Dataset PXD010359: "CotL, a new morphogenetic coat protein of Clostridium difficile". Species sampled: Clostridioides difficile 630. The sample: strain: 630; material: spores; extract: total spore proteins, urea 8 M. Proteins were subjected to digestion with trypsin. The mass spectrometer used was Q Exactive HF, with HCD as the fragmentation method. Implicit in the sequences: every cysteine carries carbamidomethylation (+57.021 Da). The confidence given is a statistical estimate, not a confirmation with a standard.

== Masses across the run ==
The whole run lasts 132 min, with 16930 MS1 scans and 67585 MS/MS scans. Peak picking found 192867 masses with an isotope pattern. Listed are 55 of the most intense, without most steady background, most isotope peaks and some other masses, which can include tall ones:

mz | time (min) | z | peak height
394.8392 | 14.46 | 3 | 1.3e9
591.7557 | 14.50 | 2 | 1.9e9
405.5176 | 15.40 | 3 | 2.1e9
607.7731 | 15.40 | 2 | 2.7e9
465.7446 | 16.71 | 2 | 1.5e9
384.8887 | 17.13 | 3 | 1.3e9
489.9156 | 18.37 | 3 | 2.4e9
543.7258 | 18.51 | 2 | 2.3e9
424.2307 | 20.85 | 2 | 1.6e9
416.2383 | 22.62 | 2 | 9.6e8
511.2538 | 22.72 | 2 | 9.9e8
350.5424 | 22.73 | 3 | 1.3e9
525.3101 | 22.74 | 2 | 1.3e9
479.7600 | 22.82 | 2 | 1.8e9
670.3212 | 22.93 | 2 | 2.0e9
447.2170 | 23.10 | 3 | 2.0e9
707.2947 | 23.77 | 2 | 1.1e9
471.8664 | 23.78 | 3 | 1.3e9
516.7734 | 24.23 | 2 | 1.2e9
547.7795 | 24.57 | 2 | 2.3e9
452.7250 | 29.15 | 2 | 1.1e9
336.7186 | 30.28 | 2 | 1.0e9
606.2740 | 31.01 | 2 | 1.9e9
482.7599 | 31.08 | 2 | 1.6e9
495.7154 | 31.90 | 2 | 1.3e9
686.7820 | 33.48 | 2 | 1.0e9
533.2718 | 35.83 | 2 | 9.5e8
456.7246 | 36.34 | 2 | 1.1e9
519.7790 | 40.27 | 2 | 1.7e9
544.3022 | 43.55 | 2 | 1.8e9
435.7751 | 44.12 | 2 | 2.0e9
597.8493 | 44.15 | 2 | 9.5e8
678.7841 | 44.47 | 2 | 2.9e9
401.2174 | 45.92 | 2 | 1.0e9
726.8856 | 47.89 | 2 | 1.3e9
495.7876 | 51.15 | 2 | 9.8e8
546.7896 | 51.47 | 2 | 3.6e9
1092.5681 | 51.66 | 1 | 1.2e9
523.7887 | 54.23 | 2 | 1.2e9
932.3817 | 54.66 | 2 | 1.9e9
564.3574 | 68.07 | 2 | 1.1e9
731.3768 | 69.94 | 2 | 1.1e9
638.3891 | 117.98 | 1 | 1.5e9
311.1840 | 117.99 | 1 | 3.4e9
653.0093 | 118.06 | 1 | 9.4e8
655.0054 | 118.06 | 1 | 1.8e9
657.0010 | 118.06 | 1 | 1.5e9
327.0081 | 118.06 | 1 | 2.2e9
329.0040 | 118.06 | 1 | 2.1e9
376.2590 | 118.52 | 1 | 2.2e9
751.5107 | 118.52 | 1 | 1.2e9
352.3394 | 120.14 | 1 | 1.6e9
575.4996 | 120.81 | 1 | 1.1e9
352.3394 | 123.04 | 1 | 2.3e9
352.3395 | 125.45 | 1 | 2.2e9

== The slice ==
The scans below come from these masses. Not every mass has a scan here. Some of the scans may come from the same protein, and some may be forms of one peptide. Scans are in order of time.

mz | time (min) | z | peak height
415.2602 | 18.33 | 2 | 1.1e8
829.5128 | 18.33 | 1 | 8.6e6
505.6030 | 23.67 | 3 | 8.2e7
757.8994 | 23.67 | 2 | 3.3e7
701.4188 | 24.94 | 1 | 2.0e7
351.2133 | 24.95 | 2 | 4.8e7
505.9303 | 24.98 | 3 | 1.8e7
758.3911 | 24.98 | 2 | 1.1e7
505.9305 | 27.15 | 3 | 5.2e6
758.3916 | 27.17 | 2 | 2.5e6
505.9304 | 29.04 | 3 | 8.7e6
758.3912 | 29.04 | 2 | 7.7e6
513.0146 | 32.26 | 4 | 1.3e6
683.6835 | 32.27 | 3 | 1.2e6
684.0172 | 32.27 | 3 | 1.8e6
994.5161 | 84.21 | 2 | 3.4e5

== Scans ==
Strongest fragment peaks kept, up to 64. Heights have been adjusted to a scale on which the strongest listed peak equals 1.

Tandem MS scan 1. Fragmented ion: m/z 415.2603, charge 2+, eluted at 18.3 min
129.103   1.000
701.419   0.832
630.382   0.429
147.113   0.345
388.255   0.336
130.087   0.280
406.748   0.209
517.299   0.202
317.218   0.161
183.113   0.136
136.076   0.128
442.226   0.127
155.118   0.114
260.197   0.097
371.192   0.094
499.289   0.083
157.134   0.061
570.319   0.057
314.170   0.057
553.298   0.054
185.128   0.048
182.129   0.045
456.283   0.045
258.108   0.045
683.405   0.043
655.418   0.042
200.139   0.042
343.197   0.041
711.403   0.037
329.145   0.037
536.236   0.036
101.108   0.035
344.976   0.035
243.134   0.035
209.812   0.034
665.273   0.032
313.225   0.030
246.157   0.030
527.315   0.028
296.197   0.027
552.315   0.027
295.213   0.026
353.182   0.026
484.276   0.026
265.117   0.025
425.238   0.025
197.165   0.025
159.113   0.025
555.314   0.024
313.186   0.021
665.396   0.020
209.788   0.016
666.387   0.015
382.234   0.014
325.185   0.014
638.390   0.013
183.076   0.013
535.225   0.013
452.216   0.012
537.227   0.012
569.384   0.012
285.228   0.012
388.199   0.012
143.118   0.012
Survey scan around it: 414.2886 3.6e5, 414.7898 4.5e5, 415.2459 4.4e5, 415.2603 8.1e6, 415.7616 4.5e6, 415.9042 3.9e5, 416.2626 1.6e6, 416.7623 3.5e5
Best hit: KAIEAGLK
How sure: 0.99
Protein: Bifunctional carbon monoxide dehydrogenase/acetyl-CoA synthase, methyltransferase subunit (CD630_07270, Q189S6)
Peaks accounted for:
- 101.108: a1+
- 129.103: y1-H2O+
- 130.087: y1-NH3+
- 147.113: y1+
- 157.134: int(AI-CO)
- 182.129: b2-H2O+
- 183.113: b2-NH3+
- 185.128: int(AI)
- 200.139: b2+
- 243.134: int(IE)
- 258.108: int(EAG)
- 260.197: y2+
- 285.228: a3+
- 295.213: b3-H2O+
- 296.197: b3-NH3+
- 313.225: b3+
- 314.170: int(AIE)
- 317.218: y3+
- 371.192: int(IEAG)
- 388.255: y4+
- 406.748: parent-NH3++
- 425.238: b4-NH3+
- 499.289: y5-H2O+
- 517.299: y5+
- 552.315: b6-H2O+
- 553.298: b6-NH3+
- 570.319: b6+
- 630.382: y6+
- 655.418: a7+
- 665.396: b7-H2O+
- 666.387: b7-NH3+
- 683.405: b7+
- 701.419: y7+

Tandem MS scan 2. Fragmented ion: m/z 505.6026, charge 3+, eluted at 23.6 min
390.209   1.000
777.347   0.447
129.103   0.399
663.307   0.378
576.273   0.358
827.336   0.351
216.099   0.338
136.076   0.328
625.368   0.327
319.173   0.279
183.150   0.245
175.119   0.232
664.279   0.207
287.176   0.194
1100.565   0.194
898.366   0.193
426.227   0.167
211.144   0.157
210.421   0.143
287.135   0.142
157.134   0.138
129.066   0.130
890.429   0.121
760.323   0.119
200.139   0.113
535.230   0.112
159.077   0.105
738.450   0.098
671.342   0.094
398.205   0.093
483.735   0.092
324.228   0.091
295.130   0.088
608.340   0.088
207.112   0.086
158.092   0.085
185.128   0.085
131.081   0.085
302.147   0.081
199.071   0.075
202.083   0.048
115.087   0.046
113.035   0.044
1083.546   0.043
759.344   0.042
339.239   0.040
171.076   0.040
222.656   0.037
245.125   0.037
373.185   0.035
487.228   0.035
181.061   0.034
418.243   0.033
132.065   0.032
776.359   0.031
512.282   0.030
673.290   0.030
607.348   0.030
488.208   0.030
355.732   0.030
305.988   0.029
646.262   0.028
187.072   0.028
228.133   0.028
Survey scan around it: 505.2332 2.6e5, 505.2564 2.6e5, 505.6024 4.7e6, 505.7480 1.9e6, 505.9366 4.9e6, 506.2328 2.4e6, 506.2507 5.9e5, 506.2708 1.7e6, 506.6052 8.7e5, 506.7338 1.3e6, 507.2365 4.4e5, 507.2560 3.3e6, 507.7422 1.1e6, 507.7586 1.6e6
Best hit: TNAKPIINSADAGSR
How sure: 0.99
Protein: Bifunctional carbon monoxide dehydrogenase/acetyl-CoA synthase, methyltransferase subunit (CD630_07270, Q189S6)
Peaks accounted for:
- 129.066: int(AG)
- 131.081: int(SA-CO)
- 158.092: y1-NH3+
- 159.077: int(SA)
- 175.119: y1+
- 183.150: int(PI-CO)
- 187.072: int(AD)
- 199.071: b2-NH3+
- 200.139: int(AK)
- 202.083: int(NS)
- 211.144: int(PI)
- 216.099: b2+
- 228.133: int(IN)
- 245.125: y2-NH3+
- 287.135: b3+
- 302.147: y3-NH3+
- 319.173: y3+
- 324.228: int(PII)
- 339.239: int(KPI)
- 373.185: y4-NH3+
- 390.209: y4+
- 398.205: b4-NH3+
- 418.243: b8-NH3++
- 487.228: y5-H2O+
- 488.208: y5-NH3+
- 512.282: b5+
- 576.273: y6+
- 607.348: b6-H2O+
- 608.340: b6-NH3+
- 625.368: b6+
- 663.307: y7+
- 738.450: b7+
- 759.344: y8-H2O+
- 760.323: y8-NH3+
- 777.347: y8+
- 890.429: y9+
- 1083.546: y11-NH3+
- 1100.565: y11+

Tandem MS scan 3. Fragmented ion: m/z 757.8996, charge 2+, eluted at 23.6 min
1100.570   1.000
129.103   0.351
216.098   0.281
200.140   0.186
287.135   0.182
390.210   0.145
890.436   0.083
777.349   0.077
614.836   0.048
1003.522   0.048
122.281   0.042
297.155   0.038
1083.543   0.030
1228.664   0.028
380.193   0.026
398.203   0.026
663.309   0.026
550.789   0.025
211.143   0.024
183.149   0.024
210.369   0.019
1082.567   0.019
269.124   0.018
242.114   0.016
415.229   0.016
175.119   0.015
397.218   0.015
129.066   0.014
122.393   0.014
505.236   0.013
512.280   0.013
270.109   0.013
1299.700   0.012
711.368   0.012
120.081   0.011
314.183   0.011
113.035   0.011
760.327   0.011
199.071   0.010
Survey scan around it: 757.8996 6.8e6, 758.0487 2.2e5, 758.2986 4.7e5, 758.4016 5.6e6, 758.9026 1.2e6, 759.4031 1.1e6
Same neutral mass as scan 2, at another charge and at about the same time. Shared peaks include that scan's b3+, b5+, y1+, y4+, y7+, y8+, y9+ and y11+.
Best hit: TNAKPIINSADAGSR
How sure: 0.99
Protein: Bifunctional carbon monoxide dehydrogenase/acetyl-CoA synthase, methyltransferase subunit (CD630_07270, Q189S6)
Peaks accounted for:
- 129.066: int(AG)
- 175.119: y1+
- 183.149: int(PI-CO)
- 199.071: b2-NH3+
- 200.140: int(AK)
- 211.143: int(PI)
- 216.098: b2+
- 269.124: b3-H2O+
- 270.109: b3-NH3+
- 287.135: b3+
- 314.183: int(NAK)
- 390.210: y4+
- 397.218: b4-H2O+
- 398.203: b4-NH3+
- 415.229: b4+
- 505.236: y5+
- 512.280: b5+
- 550.789: y11++
- 614.836: y12++
- 663.309: y7+
- 760.327: y8-NH3+
- 777.349: y8+
- 890.436: y9+
- 1003.522: y10+
- 1082.567: y11-H2O+
- 1083.543: y11-NH3+
- 1100.570: y11+
- 1228.664: y12+
- 1299.700: y13+

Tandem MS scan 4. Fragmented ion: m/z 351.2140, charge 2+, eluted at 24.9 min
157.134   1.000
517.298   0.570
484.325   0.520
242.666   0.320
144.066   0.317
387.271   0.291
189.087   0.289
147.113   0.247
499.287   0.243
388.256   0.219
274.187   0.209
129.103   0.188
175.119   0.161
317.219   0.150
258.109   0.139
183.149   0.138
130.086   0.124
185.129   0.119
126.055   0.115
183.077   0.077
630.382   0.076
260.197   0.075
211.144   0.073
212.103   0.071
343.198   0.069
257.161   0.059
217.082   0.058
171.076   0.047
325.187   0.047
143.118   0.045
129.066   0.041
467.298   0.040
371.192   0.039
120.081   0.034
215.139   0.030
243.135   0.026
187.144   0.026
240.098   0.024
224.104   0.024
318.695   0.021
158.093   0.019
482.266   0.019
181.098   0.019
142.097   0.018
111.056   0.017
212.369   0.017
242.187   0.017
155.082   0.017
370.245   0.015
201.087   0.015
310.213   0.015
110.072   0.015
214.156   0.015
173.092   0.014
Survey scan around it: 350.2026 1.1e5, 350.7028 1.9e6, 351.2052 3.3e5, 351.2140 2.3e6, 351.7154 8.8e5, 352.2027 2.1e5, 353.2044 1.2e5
Against scan 1, the neutral mass is about 128.09 Da lighter. The peaks in common include that scan's y1+, y2+, y3+, y4+, y5+ and y6+. Shifted by that mass: that scan's b3+ to 185.129 (b2+ here).
Best hit: AIEAGLK
How sure: 0.99
Protein: Bifunctional carbon monoxide dehydrogenase/acetyl-CoA synthase, methyltransferase subunit (CD630_07270, Q189S6)
Peaks accounted for:
- 129.066: int(AG)
- 129.103: y1-H2O+
- 130.086: y1-NH3+
- 147.113: y1+
- 157.134: a2+
- 173.092: int(EA-CO)
- 183.077: int(EA-H2O)
- 185.129: b2+
- 201.087: int(EA)
- 215.139: int(IE-CO)
- 240.098: int(EAG-H2O)
- 242.187: y2-H2O+
- 243.135: int(IE)
- 258.109: int(EAG)
- 260.197: y2+
- 317.219: y3+
- 370.245: y4-H2O+
- 371.192: int(IEAG)
- 388.256: y4+
- 499.287: y5-H2O+
- 517.298: y5+
- 630.382: y6+

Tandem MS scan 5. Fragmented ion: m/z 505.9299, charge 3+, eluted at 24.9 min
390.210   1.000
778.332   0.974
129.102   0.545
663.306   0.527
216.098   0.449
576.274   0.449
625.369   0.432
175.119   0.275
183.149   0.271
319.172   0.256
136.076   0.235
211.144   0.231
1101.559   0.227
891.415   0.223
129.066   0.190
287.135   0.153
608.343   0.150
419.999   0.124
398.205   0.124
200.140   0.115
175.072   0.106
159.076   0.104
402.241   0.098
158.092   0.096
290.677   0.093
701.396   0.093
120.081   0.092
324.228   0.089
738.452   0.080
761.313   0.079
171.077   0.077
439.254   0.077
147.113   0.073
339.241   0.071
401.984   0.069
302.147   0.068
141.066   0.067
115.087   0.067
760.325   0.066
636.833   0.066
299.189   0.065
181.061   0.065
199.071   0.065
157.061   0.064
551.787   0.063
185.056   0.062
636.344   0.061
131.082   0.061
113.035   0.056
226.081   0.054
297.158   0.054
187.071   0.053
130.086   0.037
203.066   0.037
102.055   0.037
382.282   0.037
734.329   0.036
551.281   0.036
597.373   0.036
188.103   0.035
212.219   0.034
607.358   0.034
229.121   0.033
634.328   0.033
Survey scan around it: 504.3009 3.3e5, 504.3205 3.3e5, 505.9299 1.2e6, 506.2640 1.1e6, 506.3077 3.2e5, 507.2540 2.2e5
Compared with scan 2, this peptide measures about 0.98 Da heavier. Recurring here: that scan's b3+, b6+, b7+, y1+, y3+, y4+, y6+ and y7+. Moved by the same mass: that scan's y8+ to 778.332, y9+ to 891.415, y11+ to 1101.559.
Best hit: TNAKPIIN(deam)SADAGSR
How sure: 0.99
Protein: Bifunctional carbon monoxide dehydrogenase/acetyl-CoA synthase, methyltransferase subunit (CD630_07270, Q189S6)
Peaks accounted for:
- 129.066: int(AG)
- 131.082: int(SA-CO)
- 141.066: int(SA-H2O)
- 158.092: y1-NH3+
- 159.076: int(SA)
- 175.072: int(N(deam)S-CO)
- 175.119: y1+
- 183.149: int(PI-CO)
- 185.056: int(N(deam)S-H2O)
- 187.071: int(AD)
- 188.103: a2+
- 199.071: b2-NH3+
- 200.140: int(AK)
- 203.066: int(N(deam)S)
- 211.144: int(PI)
- 216.098: b2+
- 287.135: b3+
- 302.147: y3-NH3+
- 319.172: y3+
- 324.228: int(PII)
- 339.241: int(KPI)
- 390.210: y4+
- 398.205: b4-NH3+
- 439.254: int(PIIN(deam))
- 551.281: y11++
- 576.274: y6+
- 597.373: a6+
- 607.358: b6-H2O+
- 608.343: b6-NH3+
- 625.369: b6+
- 663.306: y7+
- 738.452: b7+
- 760.325: y8-H2O+
- 761.313: y8-NH3+
- 778.332: y8+
- 891.415: y9+
- 1101.559: y11+

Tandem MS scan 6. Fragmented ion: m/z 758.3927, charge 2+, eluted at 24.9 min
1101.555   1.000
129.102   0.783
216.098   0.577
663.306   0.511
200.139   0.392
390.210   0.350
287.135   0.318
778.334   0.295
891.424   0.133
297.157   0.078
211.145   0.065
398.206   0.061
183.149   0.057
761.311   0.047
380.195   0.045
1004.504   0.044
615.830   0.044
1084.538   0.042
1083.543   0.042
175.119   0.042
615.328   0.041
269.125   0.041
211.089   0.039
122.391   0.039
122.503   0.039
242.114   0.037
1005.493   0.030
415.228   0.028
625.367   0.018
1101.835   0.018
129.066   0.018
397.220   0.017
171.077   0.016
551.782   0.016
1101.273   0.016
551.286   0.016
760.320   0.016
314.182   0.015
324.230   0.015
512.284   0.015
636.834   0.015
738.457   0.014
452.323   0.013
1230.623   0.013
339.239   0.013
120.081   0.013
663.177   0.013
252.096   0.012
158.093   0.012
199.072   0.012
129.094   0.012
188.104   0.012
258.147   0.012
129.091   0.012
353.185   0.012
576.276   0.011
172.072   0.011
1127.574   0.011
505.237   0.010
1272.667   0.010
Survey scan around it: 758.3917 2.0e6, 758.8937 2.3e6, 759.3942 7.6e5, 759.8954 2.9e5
Same neutral mass as scan 5, in a different charge state and at about the same time. The peaks in common include scan 5's y1+, y4+, y6+, y7+, y8+, y9+, y11+ and y11++.
Best hit: TNAKPIIN(deam)SADAGSR
How sure: 0.99
Protein: Bifunctional carbon monoxide dehydrogenase/acetyl-CoA synthase, methyltransferase subunit (CD630_07270, Q189S6)
Peaks accounted for:
- 129.066: int(AG)
- 158.093: y1-NH3+
- 175.119: y1+
- 183.149: int(PI-CO)
- 188.104: a2+
- 199.072: b2-NH3+
- 200.139: int(AK)
- 211.145: int(PI)
- 216.098: b2+
- 269.125: b3-H2O+
- 287.135: b3+
- 314.182: int(NAK)
- 324.230: int(PII)
- 339.239: int(KPI)
- 390.210: y4+
- 397.220: b4-H2O+
- 398.206: b4-NH3+
- 415.228: b4+
- 452.323: int(KPII)
- 505.237: y5+
- 512.284: b5+
- 551.286: y11++
- 551.782: y11++ M+1
- 576.276: y6+
- 615.328: y12++
- 615.830: y12++ M+1
- 625.367: b6+
- 663.306: y7+
- 738.457: b7+
- 760.320: y8-H2O+
- 761.311: y8-NH3+
- 778.334: y8+
- 891.424: y9+
- 1004.504: y10+
- 1083.543: y11-H2O+
- 1084.538: y11-NH3+
- 1101.555: y11+

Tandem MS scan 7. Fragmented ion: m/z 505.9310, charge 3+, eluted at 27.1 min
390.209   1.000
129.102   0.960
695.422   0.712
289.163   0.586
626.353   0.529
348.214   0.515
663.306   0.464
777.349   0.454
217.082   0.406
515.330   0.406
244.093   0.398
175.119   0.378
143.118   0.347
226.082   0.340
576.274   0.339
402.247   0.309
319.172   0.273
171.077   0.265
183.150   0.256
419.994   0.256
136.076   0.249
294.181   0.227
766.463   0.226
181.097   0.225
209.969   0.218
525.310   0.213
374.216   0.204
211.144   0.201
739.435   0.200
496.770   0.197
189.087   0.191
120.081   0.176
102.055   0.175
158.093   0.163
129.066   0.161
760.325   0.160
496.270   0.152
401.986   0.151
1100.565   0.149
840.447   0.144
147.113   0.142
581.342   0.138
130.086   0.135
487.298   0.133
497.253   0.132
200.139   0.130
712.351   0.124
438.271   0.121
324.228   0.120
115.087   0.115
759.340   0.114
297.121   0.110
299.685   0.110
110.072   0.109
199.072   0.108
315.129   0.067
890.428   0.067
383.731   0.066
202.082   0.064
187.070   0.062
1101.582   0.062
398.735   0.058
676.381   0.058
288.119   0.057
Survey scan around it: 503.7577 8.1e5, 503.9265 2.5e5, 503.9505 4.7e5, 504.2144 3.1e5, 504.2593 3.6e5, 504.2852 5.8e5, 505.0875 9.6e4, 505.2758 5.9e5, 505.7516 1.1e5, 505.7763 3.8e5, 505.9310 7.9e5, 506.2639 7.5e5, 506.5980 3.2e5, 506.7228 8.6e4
Same neutral mass as scan 6, at another charge, but 2 min later. A modification may sit on another residue here, which would move the fragments between the two sites. The peaks in common include that scan's y1+, y4+, y6+ and y7+.
Best hit: TN(deam)AKPIINSADAGSR
How sure: 0.98
Protein: Bifunctional carbon monoxide dehydrogenase/acetyl-CoA synthase, methyltransferase subunit (CD630_07270, Q189S6)
Peaks accounted for:
- 158.093: y1-NH3+
- 175.119: y1+
- 189.087: a2+
- 199.072: b2-H2O+
- 217.082: b2+
- 244.093: int(DAG)
- 288.119: b3+
- 315.129: int(ADAG)
- 319.172: y3+
- 324.228: int(PII)
- 390.209: y4+
- 438.271: int(PIIN)
- 576.274: y6+
- 626.353: b6+
- 663.306: y7+
- 739.435: b7+
- 759.340: y8-H2O+
- 760.325: y8-NH3+
- 777.349: y8+
- 890.428: y9+
- 1100.565: y11+

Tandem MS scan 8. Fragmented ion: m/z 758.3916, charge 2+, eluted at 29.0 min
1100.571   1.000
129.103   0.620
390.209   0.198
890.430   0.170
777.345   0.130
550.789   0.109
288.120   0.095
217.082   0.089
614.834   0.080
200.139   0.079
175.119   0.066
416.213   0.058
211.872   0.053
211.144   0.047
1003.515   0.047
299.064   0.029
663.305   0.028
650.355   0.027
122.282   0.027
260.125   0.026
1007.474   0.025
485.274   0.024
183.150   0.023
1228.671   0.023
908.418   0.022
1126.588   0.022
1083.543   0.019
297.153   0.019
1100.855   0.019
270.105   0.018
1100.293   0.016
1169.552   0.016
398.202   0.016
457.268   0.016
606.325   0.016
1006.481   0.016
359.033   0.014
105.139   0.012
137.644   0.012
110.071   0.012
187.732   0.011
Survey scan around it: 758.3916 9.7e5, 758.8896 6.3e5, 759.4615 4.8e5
The same neutral mass as scan 5, in a different charge state, but 4 min later. A modification may sit on another residue here, which would move the fragments between the two sites. Recurring here: scan 5's y1+, y4+ and y7+.
Best hit: TN(deam)AKPIINSADAGSR
How sure: 0.98
Protein: Bifunctional carbon monoxide dehydrogenase/acetyl-CoA synthase, methyltransferase subunit (CD630_07270, Q189S6)
Peaks accounted for:
- 175.119: y1+
- 183.150: int(PI-CO)
- 200.139: int(AK)
- 211.144: int(PI)
- 217.082: b2+
- 260.125: a3+
- 270.105: b3-H2O+
- 288.120: b3+
- 390.209: y4+
- 398.202: b4-H2O+
- 416.213: b4+
- 550.789: y11++
- 606.325: y12-NH3++
- 614.834: y12++
- 650.355: y13++
- 663.305: y7+
- 777.345: y8+
- 890.430: y9+
- 1003.515: y10+
- 1083.543: y11-NH3+
- 1100.571: y11+
- 1126.588: b11+
- 1228.671: y12+

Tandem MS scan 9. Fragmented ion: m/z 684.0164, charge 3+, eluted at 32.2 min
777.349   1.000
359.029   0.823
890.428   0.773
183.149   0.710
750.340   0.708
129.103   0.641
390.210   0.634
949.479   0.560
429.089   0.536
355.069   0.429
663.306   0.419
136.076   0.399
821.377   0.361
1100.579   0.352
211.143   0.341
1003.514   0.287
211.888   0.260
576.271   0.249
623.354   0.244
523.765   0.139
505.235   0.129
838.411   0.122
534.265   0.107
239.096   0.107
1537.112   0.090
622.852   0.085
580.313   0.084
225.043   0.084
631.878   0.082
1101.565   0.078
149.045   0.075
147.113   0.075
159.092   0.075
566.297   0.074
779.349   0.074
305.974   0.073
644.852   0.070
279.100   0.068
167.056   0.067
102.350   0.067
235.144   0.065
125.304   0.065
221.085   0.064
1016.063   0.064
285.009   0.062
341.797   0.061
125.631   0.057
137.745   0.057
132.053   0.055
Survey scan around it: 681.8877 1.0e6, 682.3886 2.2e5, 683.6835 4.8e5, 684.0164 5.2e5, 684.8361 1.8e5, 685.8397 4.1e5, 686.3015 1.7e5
Best hit: VYDRTN(deam)AKPIINSADAGSR at M+1
How sure: 0.90
Protein: Bifunctional carbon monoxide dehydrogenase/acetyl-CoA synthase, methyltransferase subunit (CD630_07270, Q189S6)
Peaks accounted for:
- 136.076: imm Y
- 183.149: int(PI-CO)
- 211.143: int(PI)
- 235.144: a2+
- 390.210: y4+
- 505.235: y5+
- 523.765: b9++
- 534.265: b4+
- 576.271: y6+
- 580.313: b10++
- 663.306: y7+
- 750.340: b6+
- 777.349: y8+
- 821.377: b7+
- 890.428: y9+
- 949.479: b8+
- 1003.514: y10+
- 1100.579: y11+

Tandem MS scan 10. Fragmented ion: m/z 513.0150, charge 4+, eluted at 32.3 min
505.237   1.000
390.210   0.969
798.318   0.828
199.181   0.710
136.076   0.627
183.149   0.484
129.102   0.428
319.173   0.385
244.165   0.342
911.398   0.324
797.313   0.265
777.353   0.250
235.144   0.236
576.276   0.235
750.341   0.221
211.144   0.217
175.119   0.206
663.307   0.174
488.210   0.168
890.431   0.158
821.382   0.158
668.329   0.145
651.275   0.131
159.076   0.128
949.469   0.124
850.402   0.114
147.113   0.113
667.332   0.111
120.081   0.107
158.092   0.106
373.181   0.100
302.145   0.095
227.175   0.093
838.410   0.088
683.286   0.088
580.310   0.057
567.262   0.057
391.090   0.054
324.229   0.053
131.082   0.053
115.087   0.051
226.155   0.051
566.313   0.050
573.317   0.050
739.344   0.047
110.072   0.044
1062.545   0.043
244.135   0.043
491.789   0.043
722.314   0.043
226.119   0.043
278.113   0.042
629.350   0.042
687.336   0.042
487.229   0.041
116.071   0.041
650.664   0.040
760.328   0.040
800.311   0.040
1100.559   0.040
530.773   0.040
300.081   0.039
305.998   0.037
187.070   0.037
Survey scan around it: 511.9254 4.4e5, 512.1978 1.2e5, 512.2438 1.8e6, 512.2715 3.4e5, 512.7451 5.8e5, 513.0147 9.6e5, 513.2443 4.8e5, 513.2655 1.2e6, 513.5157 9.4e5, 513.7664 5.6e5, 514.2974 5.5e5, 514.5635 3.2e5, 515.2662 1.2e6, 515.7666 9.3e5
Relative to scan 7, this peptide measures about 533.26 Da heavier. Shared peaks include that scan's y1+, y3+, y4+, y6+, y7+, y8+, y9+ and y11+. Moved by the same mass: that scan's b2+ to 750.341 (b6+ here), b3+ to 821.382 (b7+ here).
Best hit: VYDRTN(deam)AKPIINSADAGSR
How sure: 0.95
Protein: Bifunctional carbon monoxide dehydrogenase/acetyl-CoA synthase, methyltransferase subunit (CD630_07270, Q189S6)
Peaks accounted for:
- 131.082: int(SA-CO)
- 136.076: imm Y
- 158.092: y1-NH3+
- 159.076: int(SA)
- 175.119: y1+
- 183.149: int(PI-CO)
- 187.070: int(N(deam)A)
- 199.181: int(II-CO)
- 211.144: int(PI)
- 226.155: int(KP)
- 227.175: int(II)
- 235.144: a2+
- 302.145: y3-NH3+
- 319.173: y3+
- 324.229: int(PII)
- 373.181: y4-NH3+
- 390.210: y4+
- 487.229: y5-H2O+
- 488.210: y5-NH3+
- 505.237: y5+
- 576.276: y6+
- 580.310: b10++
- 650.664: y18+++
- 663.307: y7+
- 750.341: b6+
- 760.328: y8-NH3+
- 777.353: y8+
- 821.382: b7+
- 890.431: y9+
- 949.469: b8+
- 1100.559: y11+

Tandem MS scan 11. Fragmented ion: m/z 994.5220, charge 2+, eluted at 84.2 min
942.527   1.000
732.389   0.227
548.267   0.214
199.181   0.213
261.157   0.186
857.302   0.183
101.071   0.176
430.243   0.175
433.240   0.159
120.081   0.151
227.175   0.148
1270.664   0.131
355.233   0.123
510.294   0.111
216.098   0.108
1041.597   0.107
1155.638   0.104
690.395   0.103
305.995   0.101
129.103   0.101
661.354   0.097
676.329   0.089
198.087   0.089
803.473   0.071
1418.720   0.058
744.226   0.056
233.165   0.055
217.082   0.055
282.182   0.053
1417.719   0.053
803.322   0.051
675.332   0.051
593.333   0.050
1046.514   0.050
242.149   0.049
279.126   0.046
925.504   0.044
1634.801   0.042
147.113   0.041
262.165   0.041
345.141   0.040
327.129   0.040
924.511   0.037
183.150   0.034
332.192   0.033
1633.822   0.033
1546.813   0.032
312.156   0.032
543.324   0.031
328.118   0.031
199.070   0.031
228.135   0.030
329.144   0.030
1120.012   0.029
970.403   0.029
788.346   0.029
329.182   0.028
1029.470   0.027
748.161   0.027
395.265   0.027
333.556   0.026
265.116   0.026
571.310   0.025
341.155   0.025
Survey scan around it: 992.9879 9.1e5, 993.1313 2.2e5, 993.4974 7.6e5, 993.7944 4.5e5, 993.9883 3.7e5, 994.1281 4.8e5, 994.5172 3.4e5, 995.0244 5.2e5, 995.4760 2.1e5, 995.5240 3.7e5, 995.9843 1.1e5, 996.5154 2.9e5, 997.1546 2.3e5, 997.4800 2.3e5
Best hit: LLQSEFN(deam)NVPIALDTANK
How sure: 0.98
Protein: Bifunctional carbon monoxide dehydrogenase/acetyl-CoA synthase, methyltransferase subunit (CD630_07270, Q189S6)
Peaks accounted for:
- 101.071: imm Q
- 120.081: imm F
- 129.103: y1-H2O+
- 147.113: y1+
- 198.087: int(QS-H2O)
- 199.070: int(SE-H2O)
- 199.181: a2+
- 216.098: int(QS)
- 217.082: int(SE)
- 227.175: b2+
- 242.149: int(LQ)
- 261.157: y2+
- 282.182: int(PIA)
- 327.129: int(QSE-H2O)
- 329.144: int(N(deam)NV)
- 329.182: int(LQS)
- 332.192: y3+
- 345.141: int(QSE)
- 355.233: b3+
- 395.265: int(PIAL)
- 433.240: y4+
- 510.294: int(PIALD)
- 548.267: y5+
- 571.310: b5+
- 661.354: y6+
- 732.389: y7+
- 924.511: y9-H2O+
- 925.504: y9-NH3+
- 942.527: y9+
- 1041.597: y10+
- 1046.514: b9+
- 1155.638: y11+
- 1270.664: y12+
- 1417.719: y13+
- 1418.720: y13+ M+1
- 1633.822: y15+

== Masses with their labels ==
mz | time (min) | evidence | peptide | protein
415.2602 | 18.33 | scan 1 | KAIEAGLK | Bifunctional carbon monoxide dehydrogenase/acetyl-CoA synthase, methyltransferase subunit (Q189S6)
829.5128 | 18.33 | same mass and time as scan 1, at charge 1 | KAIEAGLK | Bifunctional carbon monoxide dehydrogenase/acetyl-CoA synthase, methyltransferase subunit (Q189S6)
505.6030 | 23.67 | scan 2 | TNAKPIINSADAGSR | Bifunctional carbon monoxide dehydrogenase/acetyl-CoA synthase, methyltransferase subunit (Q189S6)
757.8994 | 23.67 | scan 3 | TNAKPIINSADAGSR | Bifunctional carbon monoxide dehydrogenase/acetyl-CoA synthase, methyltransferase subunit (Q189S6)
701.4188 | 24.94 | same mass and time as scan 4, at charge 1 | AIEAGLK | Bifunctional carbon monoxide dehydrogenase/acetyl-CoA synthase, methyltransferase subunit (Q189S6)
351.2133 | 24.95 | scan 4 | AIEAGLK | Bifunctional carbon monoxide dehydrogenase/acetyl-CoA synthase, methyltransferase subunit (Q189S6)
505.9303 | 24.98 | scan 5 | TNAKPIIN(deam)SADAGSR | Bifunctional carbon monoxide dehydrogenase/acetyl-CoA synthase, methyltransferase subunit (Q189S6)
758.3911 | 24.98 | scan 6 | TNAKPIIN(deam)SADAGSR | Bifunctional carbon monoxide dehydrogenase/acetyl-CoA synthase, methyltransferase subunit (Q189S6)
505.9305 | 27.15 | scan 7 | TN(deam)AKPIINSADAGSR | Bifunctional carbon monoxide dehydrogenase/acetyl-CoA synthase, methyltransferase subunit (Q189S6)
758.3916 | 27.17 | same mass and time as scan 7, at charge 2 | TN(deam)AKPIINSADAGSR | Bifunctional carbon monoxide dehydrogenase/acetyl-CoA synthase, methyltransferase subunit (Q189S6)
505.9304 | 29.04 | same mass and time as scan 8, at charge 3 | TN(deam)AKPIINSADAGSR | Bifunctional carbon monoxide dehydrogenase/acetyl-CoA synthase, methyltransferase subunit (Q189S6)
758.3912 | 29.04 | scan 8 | TN(deam)AKPIINSADAGSR | Bifunctional carbon monoxide dehydrogenase/acetyl-CoA synthase, methyltransferase subunit (Q189S6)
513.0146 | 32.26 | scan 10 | VYDRTN(deam)AKPIINSADAGSR | Bifunctional carbon monoxide dehydrogenase/acetyl-CoA synthase, methyltransferase subunit (Q189S6)
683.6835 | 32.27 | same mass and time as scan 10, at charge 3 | VYDRTN(deam)AKPIINSADAGSR | Bifunctional carbon monoxide dehydrogenase/acetyl-CoA synthase, methyltransferase subunit (Q189S6)
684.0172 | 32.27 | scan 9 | VYDRTN(deam)AKPIINSADAGSR at M+1 | Bifunctional carbon monoxide dehydrogenase/acetyl-CoA synthase, methyltransferase subunit (Q189S6)
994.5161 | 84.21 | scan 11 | LLQSEFN(deam)NVPIALDTANK | Bifunctional carbon monoxide dehydrogenase/acetyl-CoA synthase, methyltransferase subunit (Q189S6)

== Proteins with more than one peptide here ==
- Scans 1, 2, 3, 4, 5, 6, 7, 8, 9, 10 and 11: 5 peptides of Bifunctional carbon monoxide dehydrogenase/acetyl-CoA synthase, methyltransferase subunit (CD630_07270, Q189S6). These scans cover residues 66-110 of its 268 residues.